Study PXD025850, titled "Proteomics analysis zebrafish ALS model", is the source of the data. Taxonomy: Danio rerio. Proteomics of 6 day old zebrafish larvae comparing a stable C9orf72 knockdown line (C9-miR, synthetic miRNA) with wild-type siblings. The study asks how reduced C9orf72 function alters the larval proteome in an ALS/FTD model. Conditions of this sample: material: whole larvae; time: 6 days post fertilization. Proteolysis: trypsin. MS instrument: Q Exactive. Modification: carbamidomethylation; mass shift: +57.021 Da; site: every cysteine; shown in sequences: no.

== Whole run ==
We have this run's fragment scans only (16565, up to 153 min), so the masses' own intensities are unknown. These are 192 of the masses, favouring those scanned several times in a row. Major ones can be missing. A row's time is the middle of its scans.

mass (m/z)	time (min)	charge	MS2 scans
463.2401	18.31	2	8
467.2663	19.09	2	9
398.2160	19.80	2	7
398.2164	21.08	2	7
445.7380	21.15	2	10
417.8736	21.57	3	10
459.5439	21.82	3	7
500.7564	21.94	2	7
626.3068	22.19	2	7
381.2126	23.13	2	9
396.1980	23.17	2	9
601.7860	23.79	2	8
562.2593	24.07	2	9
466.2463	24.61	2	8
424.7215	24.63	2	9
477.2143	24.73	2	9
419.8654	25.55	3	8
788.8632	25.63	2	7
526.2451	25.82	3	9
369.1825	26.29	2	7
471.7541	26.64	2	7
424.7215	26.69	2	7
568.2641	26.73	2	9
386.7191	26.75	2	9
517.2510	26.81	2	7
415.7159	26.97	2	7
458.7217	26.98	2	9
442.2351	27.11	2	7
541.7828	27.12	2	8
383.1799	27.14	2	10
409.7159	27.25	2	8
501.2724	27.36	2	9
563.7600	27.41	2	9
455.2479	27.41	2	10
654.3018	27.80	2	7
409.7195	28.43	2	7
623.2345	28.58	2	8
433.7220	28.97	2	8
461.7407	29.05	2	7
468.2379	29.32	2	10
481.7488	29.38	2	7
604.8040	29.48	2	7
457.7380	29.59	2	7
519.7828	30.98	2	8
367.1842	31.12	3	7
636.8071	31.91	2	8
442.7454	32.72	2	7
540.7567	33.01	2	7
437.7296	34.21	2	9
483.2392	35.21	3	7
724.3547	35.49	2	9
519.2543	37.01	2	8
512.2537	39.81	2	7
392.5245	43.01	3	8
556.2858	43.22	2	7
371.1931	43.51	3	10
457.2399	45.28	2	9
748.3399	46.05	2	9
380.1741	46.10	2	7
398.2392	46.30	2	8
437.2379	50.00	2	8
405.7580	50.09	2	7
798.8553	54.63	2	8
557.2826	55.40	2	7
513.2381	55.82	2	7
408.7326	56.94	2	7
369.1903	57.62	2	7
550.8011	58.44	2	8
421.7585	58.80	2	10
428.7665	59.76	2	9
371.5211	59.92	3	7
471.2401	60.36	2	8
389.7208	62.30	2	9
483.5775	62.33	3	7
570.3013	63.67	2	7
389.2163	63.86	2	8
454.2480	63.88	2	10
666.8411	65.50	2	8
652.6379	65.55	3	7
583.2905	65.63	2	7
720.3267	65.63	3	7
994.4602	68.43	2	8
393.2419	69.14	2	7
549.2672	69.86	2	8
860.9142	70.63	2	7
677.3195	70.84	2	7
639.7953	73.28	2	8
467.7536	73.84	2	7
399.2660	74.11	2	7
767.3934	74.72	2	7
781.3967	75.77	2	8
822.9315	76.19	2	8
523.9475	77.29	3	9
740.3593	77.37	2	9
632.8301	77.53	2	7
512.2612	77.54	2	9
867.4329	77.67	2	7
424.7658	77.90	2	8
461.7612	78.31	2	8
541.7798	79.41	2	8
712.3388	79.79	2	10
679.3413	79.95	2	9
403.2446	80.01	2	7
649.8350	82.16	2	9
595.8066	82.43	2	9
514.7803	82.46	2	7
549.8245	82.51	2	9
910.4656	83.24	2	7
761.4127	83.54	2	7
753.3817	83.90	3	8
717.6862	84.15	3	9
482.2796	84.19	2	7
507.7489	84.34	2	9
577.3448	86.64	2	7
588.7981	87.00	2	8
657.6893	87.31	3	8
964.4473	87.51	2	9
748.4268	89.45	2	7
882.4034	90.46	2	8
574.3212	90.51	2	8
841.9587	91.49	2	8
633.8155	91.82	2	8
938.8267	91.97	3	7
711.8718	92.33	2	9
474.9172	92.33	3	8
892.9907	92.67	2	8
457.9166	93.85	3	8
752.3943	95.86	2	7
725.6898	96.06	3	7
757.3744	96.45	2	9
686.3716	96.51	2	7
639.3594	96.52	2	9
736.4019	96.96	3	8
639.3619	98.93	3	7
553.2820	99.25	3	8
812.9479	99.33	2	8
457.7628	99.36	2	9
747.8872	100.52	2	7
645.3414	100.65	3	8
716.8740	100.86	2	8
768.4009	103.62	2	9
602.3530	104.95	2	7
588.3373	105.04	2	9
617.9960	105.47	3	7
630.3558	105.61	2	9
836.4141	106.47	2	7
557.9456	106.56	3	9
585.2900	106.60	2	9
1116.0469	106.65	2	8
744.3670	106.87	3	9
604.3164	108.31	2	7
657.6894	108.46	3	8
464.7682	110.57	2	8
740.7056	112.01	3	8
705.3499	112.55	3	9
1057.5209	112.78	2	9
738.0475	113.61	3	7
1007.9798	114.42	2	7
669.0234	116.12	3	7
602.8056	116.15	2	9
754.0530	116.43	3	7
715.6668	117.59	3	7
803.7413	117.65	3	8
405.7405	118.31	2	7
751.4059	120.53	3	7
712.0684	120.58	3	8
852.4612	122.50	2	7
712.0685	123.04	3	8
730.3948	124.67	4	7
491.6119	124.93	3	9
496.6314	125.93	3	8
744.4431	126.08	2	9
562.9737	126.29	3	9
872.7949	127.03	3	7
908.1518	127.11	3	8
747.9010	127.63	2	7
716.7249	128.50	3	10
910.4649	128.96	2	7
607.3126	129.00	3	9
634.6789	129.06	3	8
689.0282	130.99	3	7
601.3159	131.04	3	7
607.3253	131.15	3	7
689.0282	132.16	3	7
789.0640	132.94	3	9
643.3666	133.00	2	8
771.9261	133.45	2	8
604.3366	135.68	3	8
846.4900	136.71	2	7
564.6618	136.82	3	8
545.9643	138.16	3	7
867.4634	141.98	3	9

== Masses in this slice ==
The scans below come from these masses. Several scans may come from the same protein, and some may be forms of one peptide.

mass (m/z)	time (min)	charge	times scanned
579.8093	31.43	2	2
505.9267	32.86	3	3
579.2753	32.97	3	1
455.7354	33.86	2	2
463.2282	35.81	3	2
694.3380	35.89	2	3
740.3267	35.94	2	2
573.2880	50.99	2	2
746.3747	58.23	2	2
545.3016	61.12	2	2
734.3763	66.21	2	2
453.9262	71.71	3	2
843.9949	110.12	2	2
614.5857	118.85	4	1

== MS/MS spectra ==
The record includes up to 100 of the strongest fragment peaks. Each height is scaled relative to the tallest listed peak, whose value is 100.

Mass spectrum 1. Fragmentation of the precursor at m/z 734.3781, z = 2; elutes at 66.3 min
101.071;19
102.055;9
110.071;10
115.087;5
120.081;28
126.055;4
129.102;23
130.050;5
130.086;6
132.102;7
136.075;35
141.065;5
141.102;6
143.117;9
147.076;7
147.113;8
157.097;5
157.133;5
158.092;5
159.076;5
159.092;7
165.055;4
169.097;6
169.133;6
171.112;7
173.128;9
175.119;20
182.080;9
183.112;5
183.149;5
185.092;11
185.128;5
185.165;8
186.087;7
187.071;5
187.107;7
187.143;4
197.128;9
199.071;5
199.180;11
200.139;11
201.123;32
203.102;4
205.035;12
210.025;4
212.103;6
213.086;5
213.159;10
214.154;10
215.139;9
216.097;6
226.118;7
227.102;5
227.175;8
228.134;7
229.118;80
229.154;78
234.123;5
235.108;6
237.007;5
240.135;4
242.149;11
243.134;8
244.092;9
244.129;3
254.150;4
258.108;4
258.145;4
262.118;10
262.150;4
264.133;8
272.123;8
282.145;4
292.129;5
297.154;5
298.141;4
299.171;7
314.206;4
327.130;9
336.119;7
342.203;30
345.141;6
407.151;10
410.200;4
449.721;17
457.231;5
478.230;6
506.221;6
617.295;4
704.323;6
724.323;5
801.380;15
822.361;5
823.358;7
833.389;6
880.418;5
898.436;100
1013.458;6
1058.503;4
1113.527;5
Sequence: VEILDPPSGAAAGDR (very strong)
Protein: Aminoacyl tRNA synthase complex-interacting multifunctional protein 1a (aimp1a, Q0P3U2)
Interpreted peaks:
175.119  y(1) +R
617.295  y(7)
704.323  y(8) +S
801.380  y(9) +P
898.436  y(10) +P
449.721  y(10) 2+
1013.458  y(11) +D
229.118  b(2) +VE
342.203  b(3) +I
158.092  y(1)-NH3
880.418  y(10)-H2O
201.123  a(2)
314.206  a(3)
216.097  internal SGA
244.092  internal AGD
264.133  internal PPS-H2O
282.145  internal PPS
410.200  internal PPSGA
102.055  immonium E

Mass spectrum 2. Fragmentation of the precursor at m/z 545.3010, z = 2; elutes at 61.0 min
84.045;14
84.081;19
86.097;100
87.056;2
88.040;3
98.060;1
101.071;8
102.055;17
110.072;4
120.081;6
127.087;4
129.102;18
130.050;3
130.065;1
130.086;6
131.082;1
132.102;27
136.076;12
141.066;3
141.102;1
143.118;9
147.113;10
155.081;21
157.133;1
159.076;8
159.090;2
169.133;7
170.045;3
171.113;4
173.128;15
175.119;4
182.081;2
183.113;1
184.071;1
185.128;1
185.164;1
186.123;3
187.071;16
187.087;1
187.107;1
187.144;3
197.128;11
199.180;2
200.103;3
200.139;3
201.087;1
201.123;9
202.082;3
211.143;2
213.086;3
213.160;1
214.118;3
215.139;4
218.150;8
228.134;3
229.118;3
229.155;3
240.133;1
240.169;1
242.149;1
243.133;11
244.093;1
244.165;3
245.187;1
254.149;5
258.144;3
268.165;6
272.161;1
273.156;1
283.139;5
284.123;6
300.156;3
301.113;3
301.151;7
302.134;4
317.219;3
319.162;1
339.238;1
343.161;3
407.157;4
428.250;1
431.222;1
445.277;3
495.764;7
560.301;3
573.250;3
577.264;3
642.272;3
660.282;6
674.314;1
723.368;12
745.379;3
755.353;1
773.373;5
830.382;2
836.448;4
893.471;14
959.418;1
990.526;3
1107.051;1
Sequence: VPGIYDQVAK (very strong)
Protein: Cytosolic non-specific dipeptidase isoform X1 (cndp2, A0AC58HXJ6)
Interpreted peaks:
147.113  y(1) +K
218.150  y(2) +A
317.219  y(3) +V
445.277  y(4) +Q
560.301  y(5) +D
723.368  y(6) +Y
836.448  y(7) +I
893.471  y(8) +G
990.526  y(9) +P
495.764  y(9) 2+
197.128  b(2) +VP
254.149  b(3) +G
773.373  b(7)
129.102  y(1)-H2O
130.086  y(1)-NH3
200.139  y(2)-H2O
201.123  y(2)-NH3
428.250  y(4)-NH3
169.133  a(2)
268.165  internal PGI
343.161  internal DQV
407.157  internal YDQ
674.314  internal PGIYDQ
84.045  immonium Q-NH3
84.081  immonium K-NH3
86.097  immonium L/I
88.040  immonium D
101.071  immonium Q
136.076  immonium Y

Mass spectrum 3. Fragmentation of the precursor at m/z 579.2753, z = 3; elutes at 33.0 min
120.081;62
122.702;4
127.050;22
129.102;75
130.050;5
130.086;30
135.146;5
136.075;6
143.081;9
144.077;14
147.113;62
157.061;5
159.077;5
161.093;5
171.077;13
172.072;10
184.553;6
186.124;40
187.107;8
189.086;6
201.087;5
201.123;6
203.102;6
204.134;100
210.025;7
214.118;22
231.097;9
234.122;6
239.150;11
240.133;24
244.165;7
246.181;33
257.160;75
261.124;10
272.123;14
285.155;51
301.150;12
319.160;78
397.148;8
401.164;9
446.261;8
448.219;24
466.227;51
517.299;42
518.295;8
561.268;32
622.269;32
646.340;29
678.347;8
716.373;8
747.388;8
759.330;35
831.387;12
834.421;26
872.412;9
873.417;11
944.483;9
Sequence: QKTEENGDSTEAAEVK (strong)
Protein: Prothymosin alpha (si:ch211-222l21.1, E7F290)
Interpreted peaks:
147.113  y(1) +K
246.181  y(2) +V
446.261  y(4) +AE
517.299  y(5) +A
646.340  y(6) +E
747.388  y(7) +T
834.421  y(8) +S
257.160  b(2) +QK
129.102  y(1)-H2O
130.086  y(1)-NH3
466.227  y(9)-H2O 2+
239.150  b(2)-H2O
240.133  b(2)-NH3
120.081  b(2)-H2O 2+
272.123  internal EAA
401.164  internal EAAE

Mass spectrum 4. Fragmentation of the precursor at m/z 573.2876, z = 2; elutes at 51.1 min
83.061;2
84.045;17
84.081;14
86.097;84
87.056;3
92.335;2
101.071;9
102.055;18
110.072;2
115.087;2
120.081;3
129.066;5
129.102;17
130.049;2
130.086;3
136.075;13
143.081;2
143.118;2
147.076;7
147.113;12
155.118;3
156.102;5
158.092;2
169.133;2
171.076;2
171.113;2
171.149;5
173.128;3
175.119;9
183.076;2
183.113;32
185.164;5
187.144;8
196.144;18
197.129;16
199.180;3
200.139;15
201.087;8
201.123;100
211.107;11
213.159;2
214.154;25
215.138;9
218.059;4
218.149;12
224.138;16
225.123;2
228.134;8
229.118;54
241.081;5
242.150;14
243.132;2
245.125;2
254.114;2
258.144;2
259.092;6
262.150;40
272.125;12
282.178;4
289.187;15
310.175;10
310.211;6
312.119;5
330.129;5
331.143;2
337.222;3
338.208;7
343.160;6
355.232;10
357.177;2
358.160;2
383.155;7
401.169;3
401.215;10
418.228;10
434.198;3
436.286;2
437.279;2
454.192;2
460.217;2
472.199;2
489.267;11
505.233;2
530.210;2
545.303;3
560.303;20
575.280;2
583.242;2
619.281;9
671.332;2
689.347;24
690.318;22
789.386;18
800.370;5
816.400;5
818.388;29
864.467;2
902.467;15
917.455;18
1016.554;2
Sequence: EVVEEAAEAAK (very strong)
Protein: Prothymosin alpha (si:ch211-222l21.1, E7F290)
Interpreted peaks:
147.113  y(1) +K
218.149  y(2) +A
289.187  y(3) +A
418.228  y(4) +E
489.267  y(5) +A
560.303  y(6) +A
689.347  y(7) +E
818.388  y(8) +E
917.455  y(9) +V
229.118  b(2) +EV
129.102  y(1)-H2O
130.086  y(1)-NH3
200.139  y(2)-H2O
671.332  y(7)-H2O
800.370  y(8)-H2O
211.107  b(2)-H2O
310.175  b(3)-H2O
102.055  a(1)
201.123  a(2)
254.114  internal EAA-H2O
272.125  internal EAA
312.119  internal EEA-H2O
330.129  internal EEA
343.160  internal AAEA
358.160  internal VEE
401.169  internal EEAA
84.045  immonium E-H2O
84.081  immonium K-NH3
Probable co-eluting peptide: QLIVANAGDSR/2 at m/z 572.31, with y(1) 175.119, b(2) 242.150, y(2) 262.150, b(3) 355.232, y(4) 434.198, y(5) 505.233, y(6) 619.281, y(7) 690.318, y(8) 789.386, y(9) 902.467

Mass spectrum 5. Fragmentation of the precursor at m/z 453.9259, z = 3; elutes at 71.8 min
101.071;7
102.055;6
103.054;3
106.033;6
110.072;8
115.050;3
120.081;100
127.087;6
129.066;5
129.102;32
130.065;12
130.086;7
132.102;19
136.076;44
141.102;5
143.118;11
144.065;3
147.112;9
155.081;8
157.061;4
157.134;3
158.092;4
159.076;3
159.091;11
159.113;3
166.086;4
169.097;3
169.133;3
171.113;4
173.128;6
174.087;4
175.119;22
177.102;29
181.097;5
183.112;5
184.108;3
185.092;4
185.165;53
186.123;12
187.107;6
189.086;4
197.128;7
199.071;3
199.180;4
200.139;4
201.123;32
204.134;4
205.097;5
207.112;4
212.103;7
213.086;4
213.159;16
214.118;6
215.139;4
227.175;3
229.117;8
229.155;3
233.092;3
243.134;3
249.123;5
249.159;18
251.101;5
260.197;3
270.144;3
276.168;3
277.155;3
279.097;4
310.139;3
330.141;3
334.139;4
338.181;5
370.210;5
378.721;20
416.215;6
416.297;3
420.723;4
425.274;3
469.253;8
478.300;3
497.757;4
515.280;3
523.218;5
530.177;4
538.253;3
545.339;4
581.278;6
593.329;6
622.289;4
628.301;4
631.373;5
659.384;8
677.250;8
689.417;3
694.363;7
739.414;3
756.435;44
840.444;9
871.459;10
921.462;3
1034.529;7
Sequence: LVIYDPNELKR (very strong)
Protein: Cell adhesion molecule 2a (cadm2a, Q6PFK4)
Interpreted peaks:
175.119  y(1) +R
416.297  y(3) +LK
545.339  y(4) +E
659.384  y(5) +N
756.435  y(6) +P
378.721  y(6) 2+
871.459  y(7) +D
1034.529  y(8) +Y
213.159  b(2) +LV
593.329  b(10) 2+
158.092  y(1)-NH3
200.139  y(3)-NH3 2+
739.414  y(6)-NH3
370.210  y(6)-NH3 2+
185.165  a(2)
102.055  immonium E
136.076  immonium Y

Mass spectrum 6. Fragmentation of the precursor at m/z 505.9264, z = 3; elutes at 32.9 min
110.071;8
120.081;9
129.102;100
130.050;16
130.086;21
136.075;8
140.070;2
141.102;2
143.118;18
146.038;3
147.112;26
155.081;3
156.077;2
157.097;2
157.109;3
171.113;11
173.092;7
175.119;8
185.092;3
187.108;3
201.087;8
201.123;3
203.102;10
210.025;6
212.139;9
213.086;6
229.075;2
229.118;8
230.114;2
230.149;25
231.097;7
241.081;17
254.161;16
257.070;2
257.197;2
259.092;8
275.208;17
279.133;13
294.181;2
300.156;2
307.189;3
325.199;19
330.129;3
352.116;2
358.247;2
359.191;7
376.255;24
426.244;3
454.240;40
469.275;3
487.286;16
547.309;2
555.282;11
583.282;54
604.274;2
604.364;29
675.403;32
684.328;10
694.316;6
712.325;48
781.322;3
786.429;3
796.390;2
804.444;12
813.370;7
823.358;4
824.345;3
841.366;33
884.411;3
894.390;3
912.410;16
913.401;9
Sequence: RPAEEEEAVETKK (very strong)
Protein: Prothymosin alpha (si:ch211-222l21.1, E7F290)
Interpreted peaks:
147.112  y(1) +K
275.208  y(2) +K
376.255  y(3) +T
604.364  y(5) +VE
675.403  y(6) +A
804.444  y(7) +E
254.161  b(2) +RP
325.199  b(3) +A
454.240  b(4) +E
583.282  b(5) +E
712.325  b(6) +E
841.366  b(7) +E
912.410  b(8) +A
129.102  y(1)-H2O
130.086  y(1)-NH3
257.197  y(2)-H2O
358.247  y(3)-H2O
487.286  y(4)-H2O
786.429  y(7)-H2O
307.189  b(3)-H2O
694.316  b(6)-H2O
823.358  b(7)-H2O
824.345  b(7)-NH3
894.390  b(8)-H2O
426.244  a(4)
684.328  a(6)
813.370  a(7)
884.411  a(8)
143.118  internal AV-CO
171.113  internal AV
173.092  internal AE-CO
201.087  internal AE
201.123  internal VE-CO
203.102  internal ET-CO
212.139  internal TK-H2O
213.086  internal ET-H2O
229.118  internal VE
230.149  internal TK
231.097  internal ET
241.081  internal EE-H2O
259.092  internal EE
300.156  internal EAV
330.129  internal AEE
359.191  internal ETK

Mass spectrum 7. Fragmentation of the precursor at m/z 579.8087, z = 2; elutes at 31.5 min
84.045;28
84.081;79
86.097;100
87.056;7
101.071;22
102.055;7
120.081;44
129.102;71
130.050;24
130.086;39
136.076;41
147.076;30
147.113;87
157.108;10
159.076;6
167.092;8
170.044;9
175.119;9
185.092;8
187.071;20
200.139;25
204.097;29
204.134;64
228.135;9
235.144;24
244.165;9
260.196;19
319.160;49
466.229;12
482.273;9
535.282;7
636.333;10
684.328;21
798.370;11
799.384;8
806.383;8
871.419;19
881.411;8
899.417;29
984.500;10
Sequence: RPVESDNTLK (very strong)
Protein: IgLON family member 5 precursor (iglon5, A4JYK9)
Interpreted peaks:
147.113  y(1) +K
260.196  y(2) +L
806.383  y(7)
482.273  b(4)
684.328  b(6) +SD
798.370  b(7) +N
899.417  b(8) +T
129.102  y(1)-H2O
130.086  y(1)-NH3
984.500  y(9)-H2O
881.411  b(8)-H2O
871.419  a(8)
84.045  immonium E-H2O
84.081  immonium K-NH3
86.097  immonium L/I
87.056  immonium N
102.055  immonium E

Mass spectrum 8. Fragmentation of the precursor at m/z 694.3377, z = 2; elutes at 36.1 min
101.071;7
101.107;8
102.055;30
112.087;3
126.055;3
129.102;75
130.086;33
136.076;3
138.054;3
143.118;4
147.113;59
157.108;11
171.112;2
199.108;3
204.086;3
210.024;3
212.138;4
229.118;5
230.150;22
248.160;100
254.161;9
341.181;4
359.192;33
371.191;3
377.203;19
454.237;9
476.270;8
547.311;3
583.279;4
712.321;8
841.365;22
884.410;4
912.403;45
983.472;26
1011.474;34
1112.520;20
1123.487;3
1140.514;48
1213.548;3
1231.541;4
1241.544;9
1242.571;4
Against scan 6, this peptide measures about 128.10 Da lighter. Recurring here: scan 6's b(2), b(4), b(5), b(6), b(7), b(8) and y(1). Moved by the same mass: that scan's y(3) to 248.160 (y(2) here), y(5) to 476.270 (y(4) here), y(6) to 547.311 (y(5) here).
Sequence: RPAEEEEAVETK (very strong)
Protein: Prothymosin alpha (si:ch211-222l21.1, E7F290)
Interpreted peaks:
147.113  y(1) +K
248.160  y(2) +T
377.203  y(3) +E
476.270  y(4) +V
547.311  y(5) +A
254.161  b(2) +RP
454.237  b(4) +AE
583.279  b(5) +E
712.321  b(6) +E
841.365  b(7) +E
912.403  b(8) +A
1011.474  b(9) +V
1140.514  b(10) +E
129.102  y(1)-H2O
130.086  y(1)-NH3
230.150  y(2)-H2O
359.192  y(3)-H2O
1213.548  y(11)-H2O
1123.487  b(10)-NH3
884.410  a(8)
983.472  a(9)
1112.520  a(10)
143.118  internal AV-CO
171.112  internal AV
229.118  internal VE
101.107  immonium K
102.055  immonium E
112.087  immonium R-NH3

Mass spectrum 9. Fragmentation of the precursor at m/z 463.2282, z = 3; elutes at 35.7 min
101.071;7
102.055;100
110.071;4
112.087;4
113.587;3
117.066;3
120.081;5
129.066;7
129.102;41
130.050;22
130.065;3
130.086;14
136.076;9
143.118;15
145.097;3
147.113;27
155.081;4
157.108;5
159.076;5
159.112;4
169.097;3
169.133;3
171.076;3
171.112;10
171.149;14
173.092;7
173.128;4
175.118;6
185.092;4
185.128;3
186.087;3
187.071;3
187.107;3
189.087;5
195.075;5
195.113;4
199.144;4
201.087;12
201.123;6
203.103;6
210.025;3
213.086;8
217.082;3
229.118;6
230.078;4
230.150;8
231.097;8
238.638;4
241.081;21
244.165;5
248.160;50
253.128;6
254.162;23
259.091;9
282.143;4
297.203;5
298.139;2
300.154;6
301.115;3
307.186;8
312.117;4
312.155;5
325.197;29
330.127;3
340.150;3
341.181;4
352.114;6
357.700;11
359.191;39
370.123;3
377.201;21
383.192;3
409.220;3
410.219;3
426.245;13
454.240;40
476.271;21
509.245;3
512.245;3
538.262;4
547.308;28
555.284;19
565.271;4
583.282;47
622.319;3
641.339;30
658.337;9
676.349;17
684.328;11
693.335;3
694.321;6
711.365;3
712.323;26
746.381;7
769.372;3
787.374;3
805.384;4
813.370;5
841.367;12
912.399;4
Same neutral mass as scan 8, at another charge and at about the same time. The peaks in common include that scan's b(6), b(7), b(8), y(1), y(2), y(3), y(4) and y(5).
Sequence: RPAEEEEAVETK (very strong)
Protein: Prothymosin alpha (si:ch211-222l21.1, E7F290)
Interpreted peaks:
147.113  y(1) +K
248.160  y(2) +T
377.201  y(3) +E
476.271  y(4) +V
238.638  y(4) 2+
547.308  y(5) +A
676.349  y(6) +E
805.384  y(7) +E
254.162  b(2) +RP
325.197  b(3) +A
454.240  b(4) +E
583.282  b(5) +E
712.323  b(6) +E
841.367  b(7) +E
912.399  b(8) +A
129.102  y(1)-H2O
130.086  y(1)-NH3
230.150  y(2)-H2O
359.191  y(3)-H2O
658.337  y(6)-H2O
787.374  y(7)-H2O
307.186  b(3)-H2O
565.271  b(5)-H2O
694.321  b(6)-H2O
297.203  a(3)
426.245  a(4)
555.284  a(5)
684.328  a(6)
813.370  a(7)
143.118  internal AV-CO
169.097  internal PA
171.112  internal AV
173.092  internal AE-CO
201.087  internal AE
201.123  internal VE-CO
203.103  internal ET-CO
213.086  internal ET-H2O
229.118  internal VE
231.097  internal ET
241.081  internal EE-H2O
259.091  internal EE
282.143  internal EAV-H2O
298.139  internal PAE
300.154  internal EAV
312.117  internal AEE-H2O
330.127  internal AEE
102.055  immonium E
112.087  immonium R-NH3

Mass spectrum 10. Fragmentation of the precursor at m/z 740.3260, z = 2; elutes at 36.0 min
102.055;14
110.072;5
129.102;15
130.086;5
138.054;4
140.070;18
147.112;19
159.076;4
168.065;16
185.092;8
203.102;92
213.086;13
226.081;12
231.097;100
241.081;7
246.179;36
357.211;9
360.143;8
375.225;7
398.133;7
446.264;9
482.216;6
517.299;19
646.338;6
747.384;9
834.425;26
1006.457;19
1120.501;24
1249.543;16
Relative to scan 3, this peptide measures about 256.17 Da lighter. The peaks in common include scan 3's y(1), y(2), y(4), y(5), y(6), y(7) and y(8).
Sequence: TEENGDSTEAAEVK (very strong)
Protein: Prothymosin alpha (si:ch211-222l21.1, E7F290)
Interpreted peaks:
147.112  y(1) +K
246.179  y(2) +V
375.225  y(3) +E
446.264  y(4) +A
517.299  y(5) +A
646.338  y(6) +E
747.384  y(7) +T
834.425  y(8) +S
1006.457  y(10) +GD
1120.501  y(11) +N
1249.543  y(12) +E
231.097  b(2) +TE
360.143  b(3) +E
129.102  y(1)-H2O
130.086  y(1)-NH3
357.211  y(3)-H2O
213.086  b(2)-H2O
203.102  a(2)
102.055  immonium E

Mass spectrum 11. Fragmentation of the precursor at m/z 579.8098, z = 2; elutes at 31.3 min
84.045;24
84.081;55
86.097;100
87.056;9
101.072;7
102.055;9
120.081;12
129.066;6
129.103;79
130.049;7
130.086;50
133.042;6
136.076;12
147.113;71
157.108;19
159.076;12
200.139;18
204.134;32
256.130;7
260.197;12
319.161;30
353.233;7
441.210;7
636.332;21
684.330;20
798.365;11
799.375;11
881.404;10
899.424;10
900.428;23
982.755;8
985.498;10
The same precursor as scan 7 and at about the same time. Recurring here: scan 7's b(6), b(7), b(8), y(1) and y(2).
Sequence: RPVESDNTLK (very strong)
Protein: IgLON family member 5 precursor (iglon5, A4JYK9)
Interpreted peaks:
147.113  y(1) +K
260.197  y(2) +L
353.233  b(3) +RPV
684.330  b(6) +ESD
798.365  b(7) +N
899.424  b(8) +T
129.103  y(1)-H2O
130.086  y(1)-NH3
881.404  b(8)-H2O
441.210  b(8)-H2O 2+
84.045  immonium E-H2O
84.081  immonium K-NH3
86.097  immonium L/I
87.056  immonium N
102.055  immonium E
799.375  b(7) iso1

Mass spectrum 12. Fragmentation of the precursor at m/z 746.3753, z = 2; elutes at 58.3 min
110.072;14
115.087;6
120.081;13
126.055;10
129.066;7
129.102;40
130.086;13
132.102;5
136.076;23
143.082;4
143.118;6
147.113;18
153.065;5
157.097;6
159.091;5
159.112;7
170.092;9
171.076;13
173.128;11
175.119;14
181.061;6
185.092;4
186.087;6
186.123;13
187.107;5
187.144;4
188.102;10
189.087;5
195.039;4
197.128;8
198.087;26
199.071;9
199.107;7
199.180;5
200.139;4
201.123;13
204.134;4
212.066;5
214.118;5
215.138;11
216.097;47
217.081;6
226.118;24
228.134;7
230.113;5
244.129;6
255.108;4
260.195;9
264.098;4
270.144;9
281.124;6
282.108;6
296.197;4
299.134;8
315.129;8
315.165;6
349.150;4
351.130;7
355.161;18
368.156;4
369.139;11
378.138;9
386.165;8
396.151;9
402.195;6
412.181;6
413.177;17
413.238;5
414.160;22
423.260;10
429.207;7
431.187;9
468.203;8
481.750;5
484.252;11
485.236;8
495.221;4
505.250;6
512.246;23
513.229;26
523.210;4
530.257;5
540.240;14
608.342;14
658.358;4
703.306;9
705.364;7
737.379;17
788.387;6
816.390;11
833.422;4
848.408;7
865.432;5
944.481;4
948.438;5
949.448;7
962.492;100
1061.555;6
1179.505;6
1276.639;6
Sequence: QSTNVPQEGQYLK (very strong)
Protein: Cell adhesion molecule 2a (cadm2a, Q6PFK4)
Interpreted peaks:
147.113  y(1) +K
260.195  y(2) +L
423.260  y(3) +Y
608.342  y(5) +GQ
737.379  y(6) +E
865.432  y(7) +Q
962.492  y(8) +P
481.750  y(8) 2+
1061.555  y(9) +V
1276.639  y(11) +TN
216.097  b(2) +QS
431.187  b(4) +TN
530.257  b(5) +V
129.102  y(1)-H2O
130.086  y(1)-NH3
848.408  y(7)-NH3
944.481  y(8)-H2O
198.087  b(2)-H2O
199.071  b(2)-NH3
299.134  b(3)-H2O
413.177  b(4)-H2O
414.160  b(4)-NH3
512.246  b(5)-H2O
513.229  b(5)-NH3
188.102  a(2)
171.076  internal ST-H2O
186.087  internal GQ
186.123  internal NV-CO
189.087  internal ST
197.128  internal VP
214.118  internal NV
226.118  internal PQ
315.129  internal QEG
315.165  internal TNV
349.150  internal GQY
355.161  internal PQE
402.195  internal STNV
412.181  internal PQEG
540.240  internal PQEGQ
703.306  internal PQEGQY
136.076  immonium Y

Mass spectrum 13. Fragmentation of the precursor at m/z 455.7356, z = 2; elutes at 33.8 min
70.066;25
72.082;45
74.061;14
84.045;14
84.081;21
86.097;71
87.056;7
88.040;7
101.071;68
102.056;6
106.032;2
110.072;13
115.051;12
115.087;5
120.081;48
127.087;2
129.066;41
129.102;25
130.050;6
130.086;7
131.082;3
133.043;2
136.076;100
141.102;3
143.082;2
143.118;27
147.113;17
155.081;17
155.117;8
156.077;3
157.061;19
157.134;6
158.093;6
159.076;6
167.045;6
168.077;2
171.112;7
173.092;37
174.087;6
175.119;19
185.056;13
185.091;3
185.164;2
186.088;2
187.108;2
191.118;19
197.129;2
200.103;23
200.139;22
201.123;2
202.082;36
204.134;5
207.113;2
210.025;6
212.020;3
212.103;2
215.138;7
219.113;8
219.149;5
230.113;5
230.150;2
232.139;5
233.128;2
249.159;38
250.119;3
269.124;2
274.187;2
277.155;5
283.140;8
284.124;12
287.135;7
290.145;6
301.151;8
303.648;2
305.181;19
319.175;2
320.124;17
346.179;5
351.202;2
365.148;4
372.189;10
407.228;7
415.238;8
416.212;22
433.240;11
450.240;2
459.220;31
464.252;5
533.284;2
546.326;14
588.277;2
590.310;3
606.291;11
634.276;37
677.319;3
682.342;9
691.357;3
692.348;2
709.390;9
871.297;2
Sequence: SNYIQGTK (very strong)
Protein: Cytosolic non-specific dipeptidase isoform X1 (cndp2, A0AC58HXJ6)
Interpreted peaks:
147.113  y(1) +K
305.181  y(3) +GT
433.240  y(4) +Q
546.326  y(5) +I
709.390  y(6) +Y
202.082  b(2) +SN
365.148  b(3) +Y
606.291  b(5) +IQ
129.102  y(1)-H2O
130.086  y(1)-NH3
230.150  y(2)-H2O
415.238  y(4)-H2O
416.212  y(4)-NH3
185.056  b(2)-NH3
588.277  b(5)-H2O
174.087  a(2)
269.124  internal QGT-H2O
287.135  internal QGT
74.061  immonium T
84.045  immonium Q-NH3
84.081  immonium K-NH3
86.097  immonium L/I
87.056  immonium N
101.071  immonium Q
136.076  immonium Y

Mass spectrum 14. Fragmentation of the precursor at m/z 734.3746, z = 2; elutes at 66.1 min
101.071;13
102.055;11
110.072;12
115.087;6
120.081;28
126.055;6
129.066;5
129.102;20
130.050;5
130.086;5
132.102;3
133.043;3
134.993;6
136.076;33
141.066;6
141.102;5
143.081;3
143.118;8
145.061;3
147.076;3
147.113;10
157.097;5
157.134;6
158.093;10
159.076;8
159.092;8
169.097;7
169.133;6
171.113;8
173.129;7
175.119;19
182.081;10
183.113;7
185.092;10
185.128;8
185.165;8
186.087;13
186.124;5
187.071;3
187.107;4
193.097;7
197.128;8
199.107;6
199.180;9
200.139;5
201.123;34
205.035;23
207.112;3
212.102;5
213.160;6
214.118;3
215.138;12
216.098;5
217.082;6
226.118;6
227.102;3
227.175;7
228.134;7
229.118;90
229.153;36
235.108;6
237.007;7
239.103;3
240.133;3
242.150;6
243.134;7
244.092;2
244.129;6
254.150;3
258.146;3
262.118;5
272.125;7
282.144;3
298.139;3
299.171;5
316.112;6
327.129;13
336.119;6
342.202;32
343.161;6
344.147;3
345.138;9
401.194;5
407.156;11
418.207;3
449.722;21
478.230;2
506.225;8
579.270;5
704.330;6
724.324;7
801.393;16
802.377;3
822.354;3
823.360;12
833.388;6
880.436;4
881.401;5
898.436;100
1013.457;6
Same precursor as scan 1 and at about the same time. Recurring here: that scan's b(2), b(3), y(1), y(8), y(10), y(10) 2+ and y(11).
Sequence: VEILDPPSGAAAGDR (very strong)
Protein: Aminoacyl tRNA synthase complex-interacting multifunctional protein 1a (aimp1a, Q0P3U2)
Interpreted peaks:
175.119  y(1) +R
418.207  y(4) +AGD
704.330  y(8)
401.194  y(9) 2+ +P
898.436  y(10) +P
449.722  y(10) 2+
1013.457  y(11) +D
229.118  b(2) +VE
342.202  b(3) +I
158.093  y(1)-NH3
201.123  a(2)
214.118  internal AAA
216.098  internal SGA
244.092  internal AGD
282.144  internal PPS
102.055  immonium E

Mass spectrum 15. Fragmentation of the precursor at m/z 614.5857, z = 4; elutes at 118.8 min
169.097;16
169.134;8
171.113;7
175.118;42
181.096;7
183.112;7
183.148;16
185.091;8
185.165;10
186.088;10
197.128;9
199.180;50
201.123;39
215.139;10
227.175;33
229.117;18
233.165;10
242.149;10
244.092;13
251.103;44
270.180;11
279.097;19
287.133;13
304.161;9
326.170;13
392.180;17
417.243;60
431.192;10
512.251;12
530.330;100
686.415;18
Sequence: LLQYSDAVEHLLTTGQGVILER (strong)
Protein: NADH dehydrogenase [ubiquinone] 1 alpha subcomplex subunit 10, mitochondrial (ndufa10, Q6PBM0)
Interpreted peaks:
175.118  y(1) +R
304.161  y(2) +E
417.243  y(3) +L
530.330  y(4) +I
686.415  y(6) +GV
227.175  b(2) +LL
287.133  y(2)-NH3
199.180  a(2)
171.113  internal AV
186.088  internal GQ
197.128  internal LT-H2O
201.123  internal VE-CO
215.139  internal LT
229.117  internal VE
242.149  internal LQ
251.103  internal YS
270.180  internal GVI

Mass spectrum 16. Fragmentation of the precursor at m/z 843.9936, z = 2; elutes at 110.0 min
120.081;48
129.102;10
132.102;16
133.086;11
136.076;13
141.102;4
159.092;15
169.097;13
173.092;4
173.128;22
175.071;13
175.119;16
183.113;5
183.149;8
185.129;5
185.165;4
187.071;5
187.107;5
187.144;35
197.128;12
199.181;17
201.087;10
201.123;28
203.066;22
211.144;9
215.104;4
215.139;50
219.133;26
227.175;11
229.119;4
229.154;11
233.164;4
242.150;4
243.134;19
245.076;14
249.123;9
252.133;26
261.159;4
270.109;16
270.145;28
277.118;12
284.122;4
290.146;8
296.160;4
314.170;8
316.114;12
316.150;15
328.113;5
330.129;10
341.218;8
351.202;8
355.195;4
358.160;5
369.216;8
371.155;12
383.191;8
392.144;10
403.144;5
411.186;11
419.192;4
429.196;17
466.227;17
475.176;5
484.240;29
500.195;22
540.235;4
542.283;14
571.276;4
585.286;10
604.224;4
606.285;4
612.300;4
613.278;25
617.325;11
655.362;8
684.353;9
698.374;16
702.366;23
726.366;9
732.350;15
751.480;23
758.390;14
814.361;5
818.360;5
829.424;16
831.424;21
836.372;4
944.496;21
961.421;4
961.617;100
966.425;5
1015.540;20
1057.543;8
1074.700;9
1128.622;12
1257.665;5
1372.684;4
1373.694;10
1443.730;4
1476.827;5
Sequence: LPSGEEIPLPPIVLGR (strong)
Protein: Cytosolic non-specific dipeptidase isoform X1 (cndp2, A0AC58HXJ6)
Interpreted peaks:
175.119  y(1) +R
751.480  y(7)
961.617  y(9) +PL
1074.700  y(10) +I
1476.827  y(14)
211.144  b(2) +LP
355.195  b(4) +SG
484.240  b(5) +E
613.278  b(6) +E
726.366  b(7) +I
466.227  b(5)-H2O
1015.540  b(10)-H2O
183.149  a(2)
585.286  a(6)
698.374  a(7)
316.114  internal GEE
371.155  internal PSGE
403.144  internal SGEE
500.195  internal PSGEE
Probable co-eluting peptide: ELADELALVDVVEDR/2 at m/z 843.43, with b(2) 243.134, y(2) 290.146, b(3) 314.170, b(4) 429.196, y(5) 617.325, y(6) 732.350, y(7) 831.424, y(8) 944.496, y(10) 1128.622, y(11) 1257.665, y(12) 1372.684, y(13) 1443.730

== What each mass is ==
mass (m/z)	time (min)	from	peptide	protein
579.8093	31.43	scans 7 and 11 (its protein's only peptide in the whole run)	RPVESDNTLK	iglon5 (rests on one peptide)
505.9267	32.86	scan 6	RPAEEEEAVETKK	si:ch211-222l21.1
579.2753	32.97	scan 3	QKTEENGDSTEAAEVK	si:ch211-222l21.1
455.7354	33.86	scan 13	SNYIQGTK	cndp2
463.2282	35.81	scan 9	RPAEEEEAVETK	si:ch211-222l21.1
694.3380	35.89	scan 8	RPAEEEEAVETK	si:ch211-222l21.1
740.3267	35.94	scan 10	TEENGDSTEAAEVK	si:ch211-222l21.1
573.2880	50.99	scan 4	EVVEEAAEAAK	si:ch211-222l21.1
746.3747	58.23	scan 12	QSTNVPQEGQYLK	cadm2a
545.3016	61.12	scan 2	VPGIYDQVAK	cndp2
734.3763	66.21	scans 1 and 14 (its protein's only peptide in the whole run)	VEILDPPSGAAAGDR	aimp1a (rests on one peptide)
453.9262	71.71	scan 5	LVIYDPNELKR	cadm2a
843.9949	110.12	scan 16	LPSGEEIPLPPIVLGR	cndp2
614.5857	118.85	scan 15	LLQYSDAVEHLLTTGQGVILER	ndufa10

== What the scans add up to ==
- Scans 2, 13 and 16: 3 peptides of Cytosolic non-specific dipeptidase isoform X1 (cndp2, A0AC58HXJ6). These scans cover residues 69-84, 259-268 and 454-461 of its 474 residues.
- Scans 3, 4, 6, 8, 9 and 10: 5 peptides of Prothymosin alpha (si:ch211-222l21.1, E7F290). These scans cover residues 24-34 and 94-122 of its 123 residues.
- Scans 5 and 12: 2 peptides of Cell adhesion molecule 2a (cadm2a, Q6PFK4). These scans cover residues 245-257 and 323-333 of its 405 residues.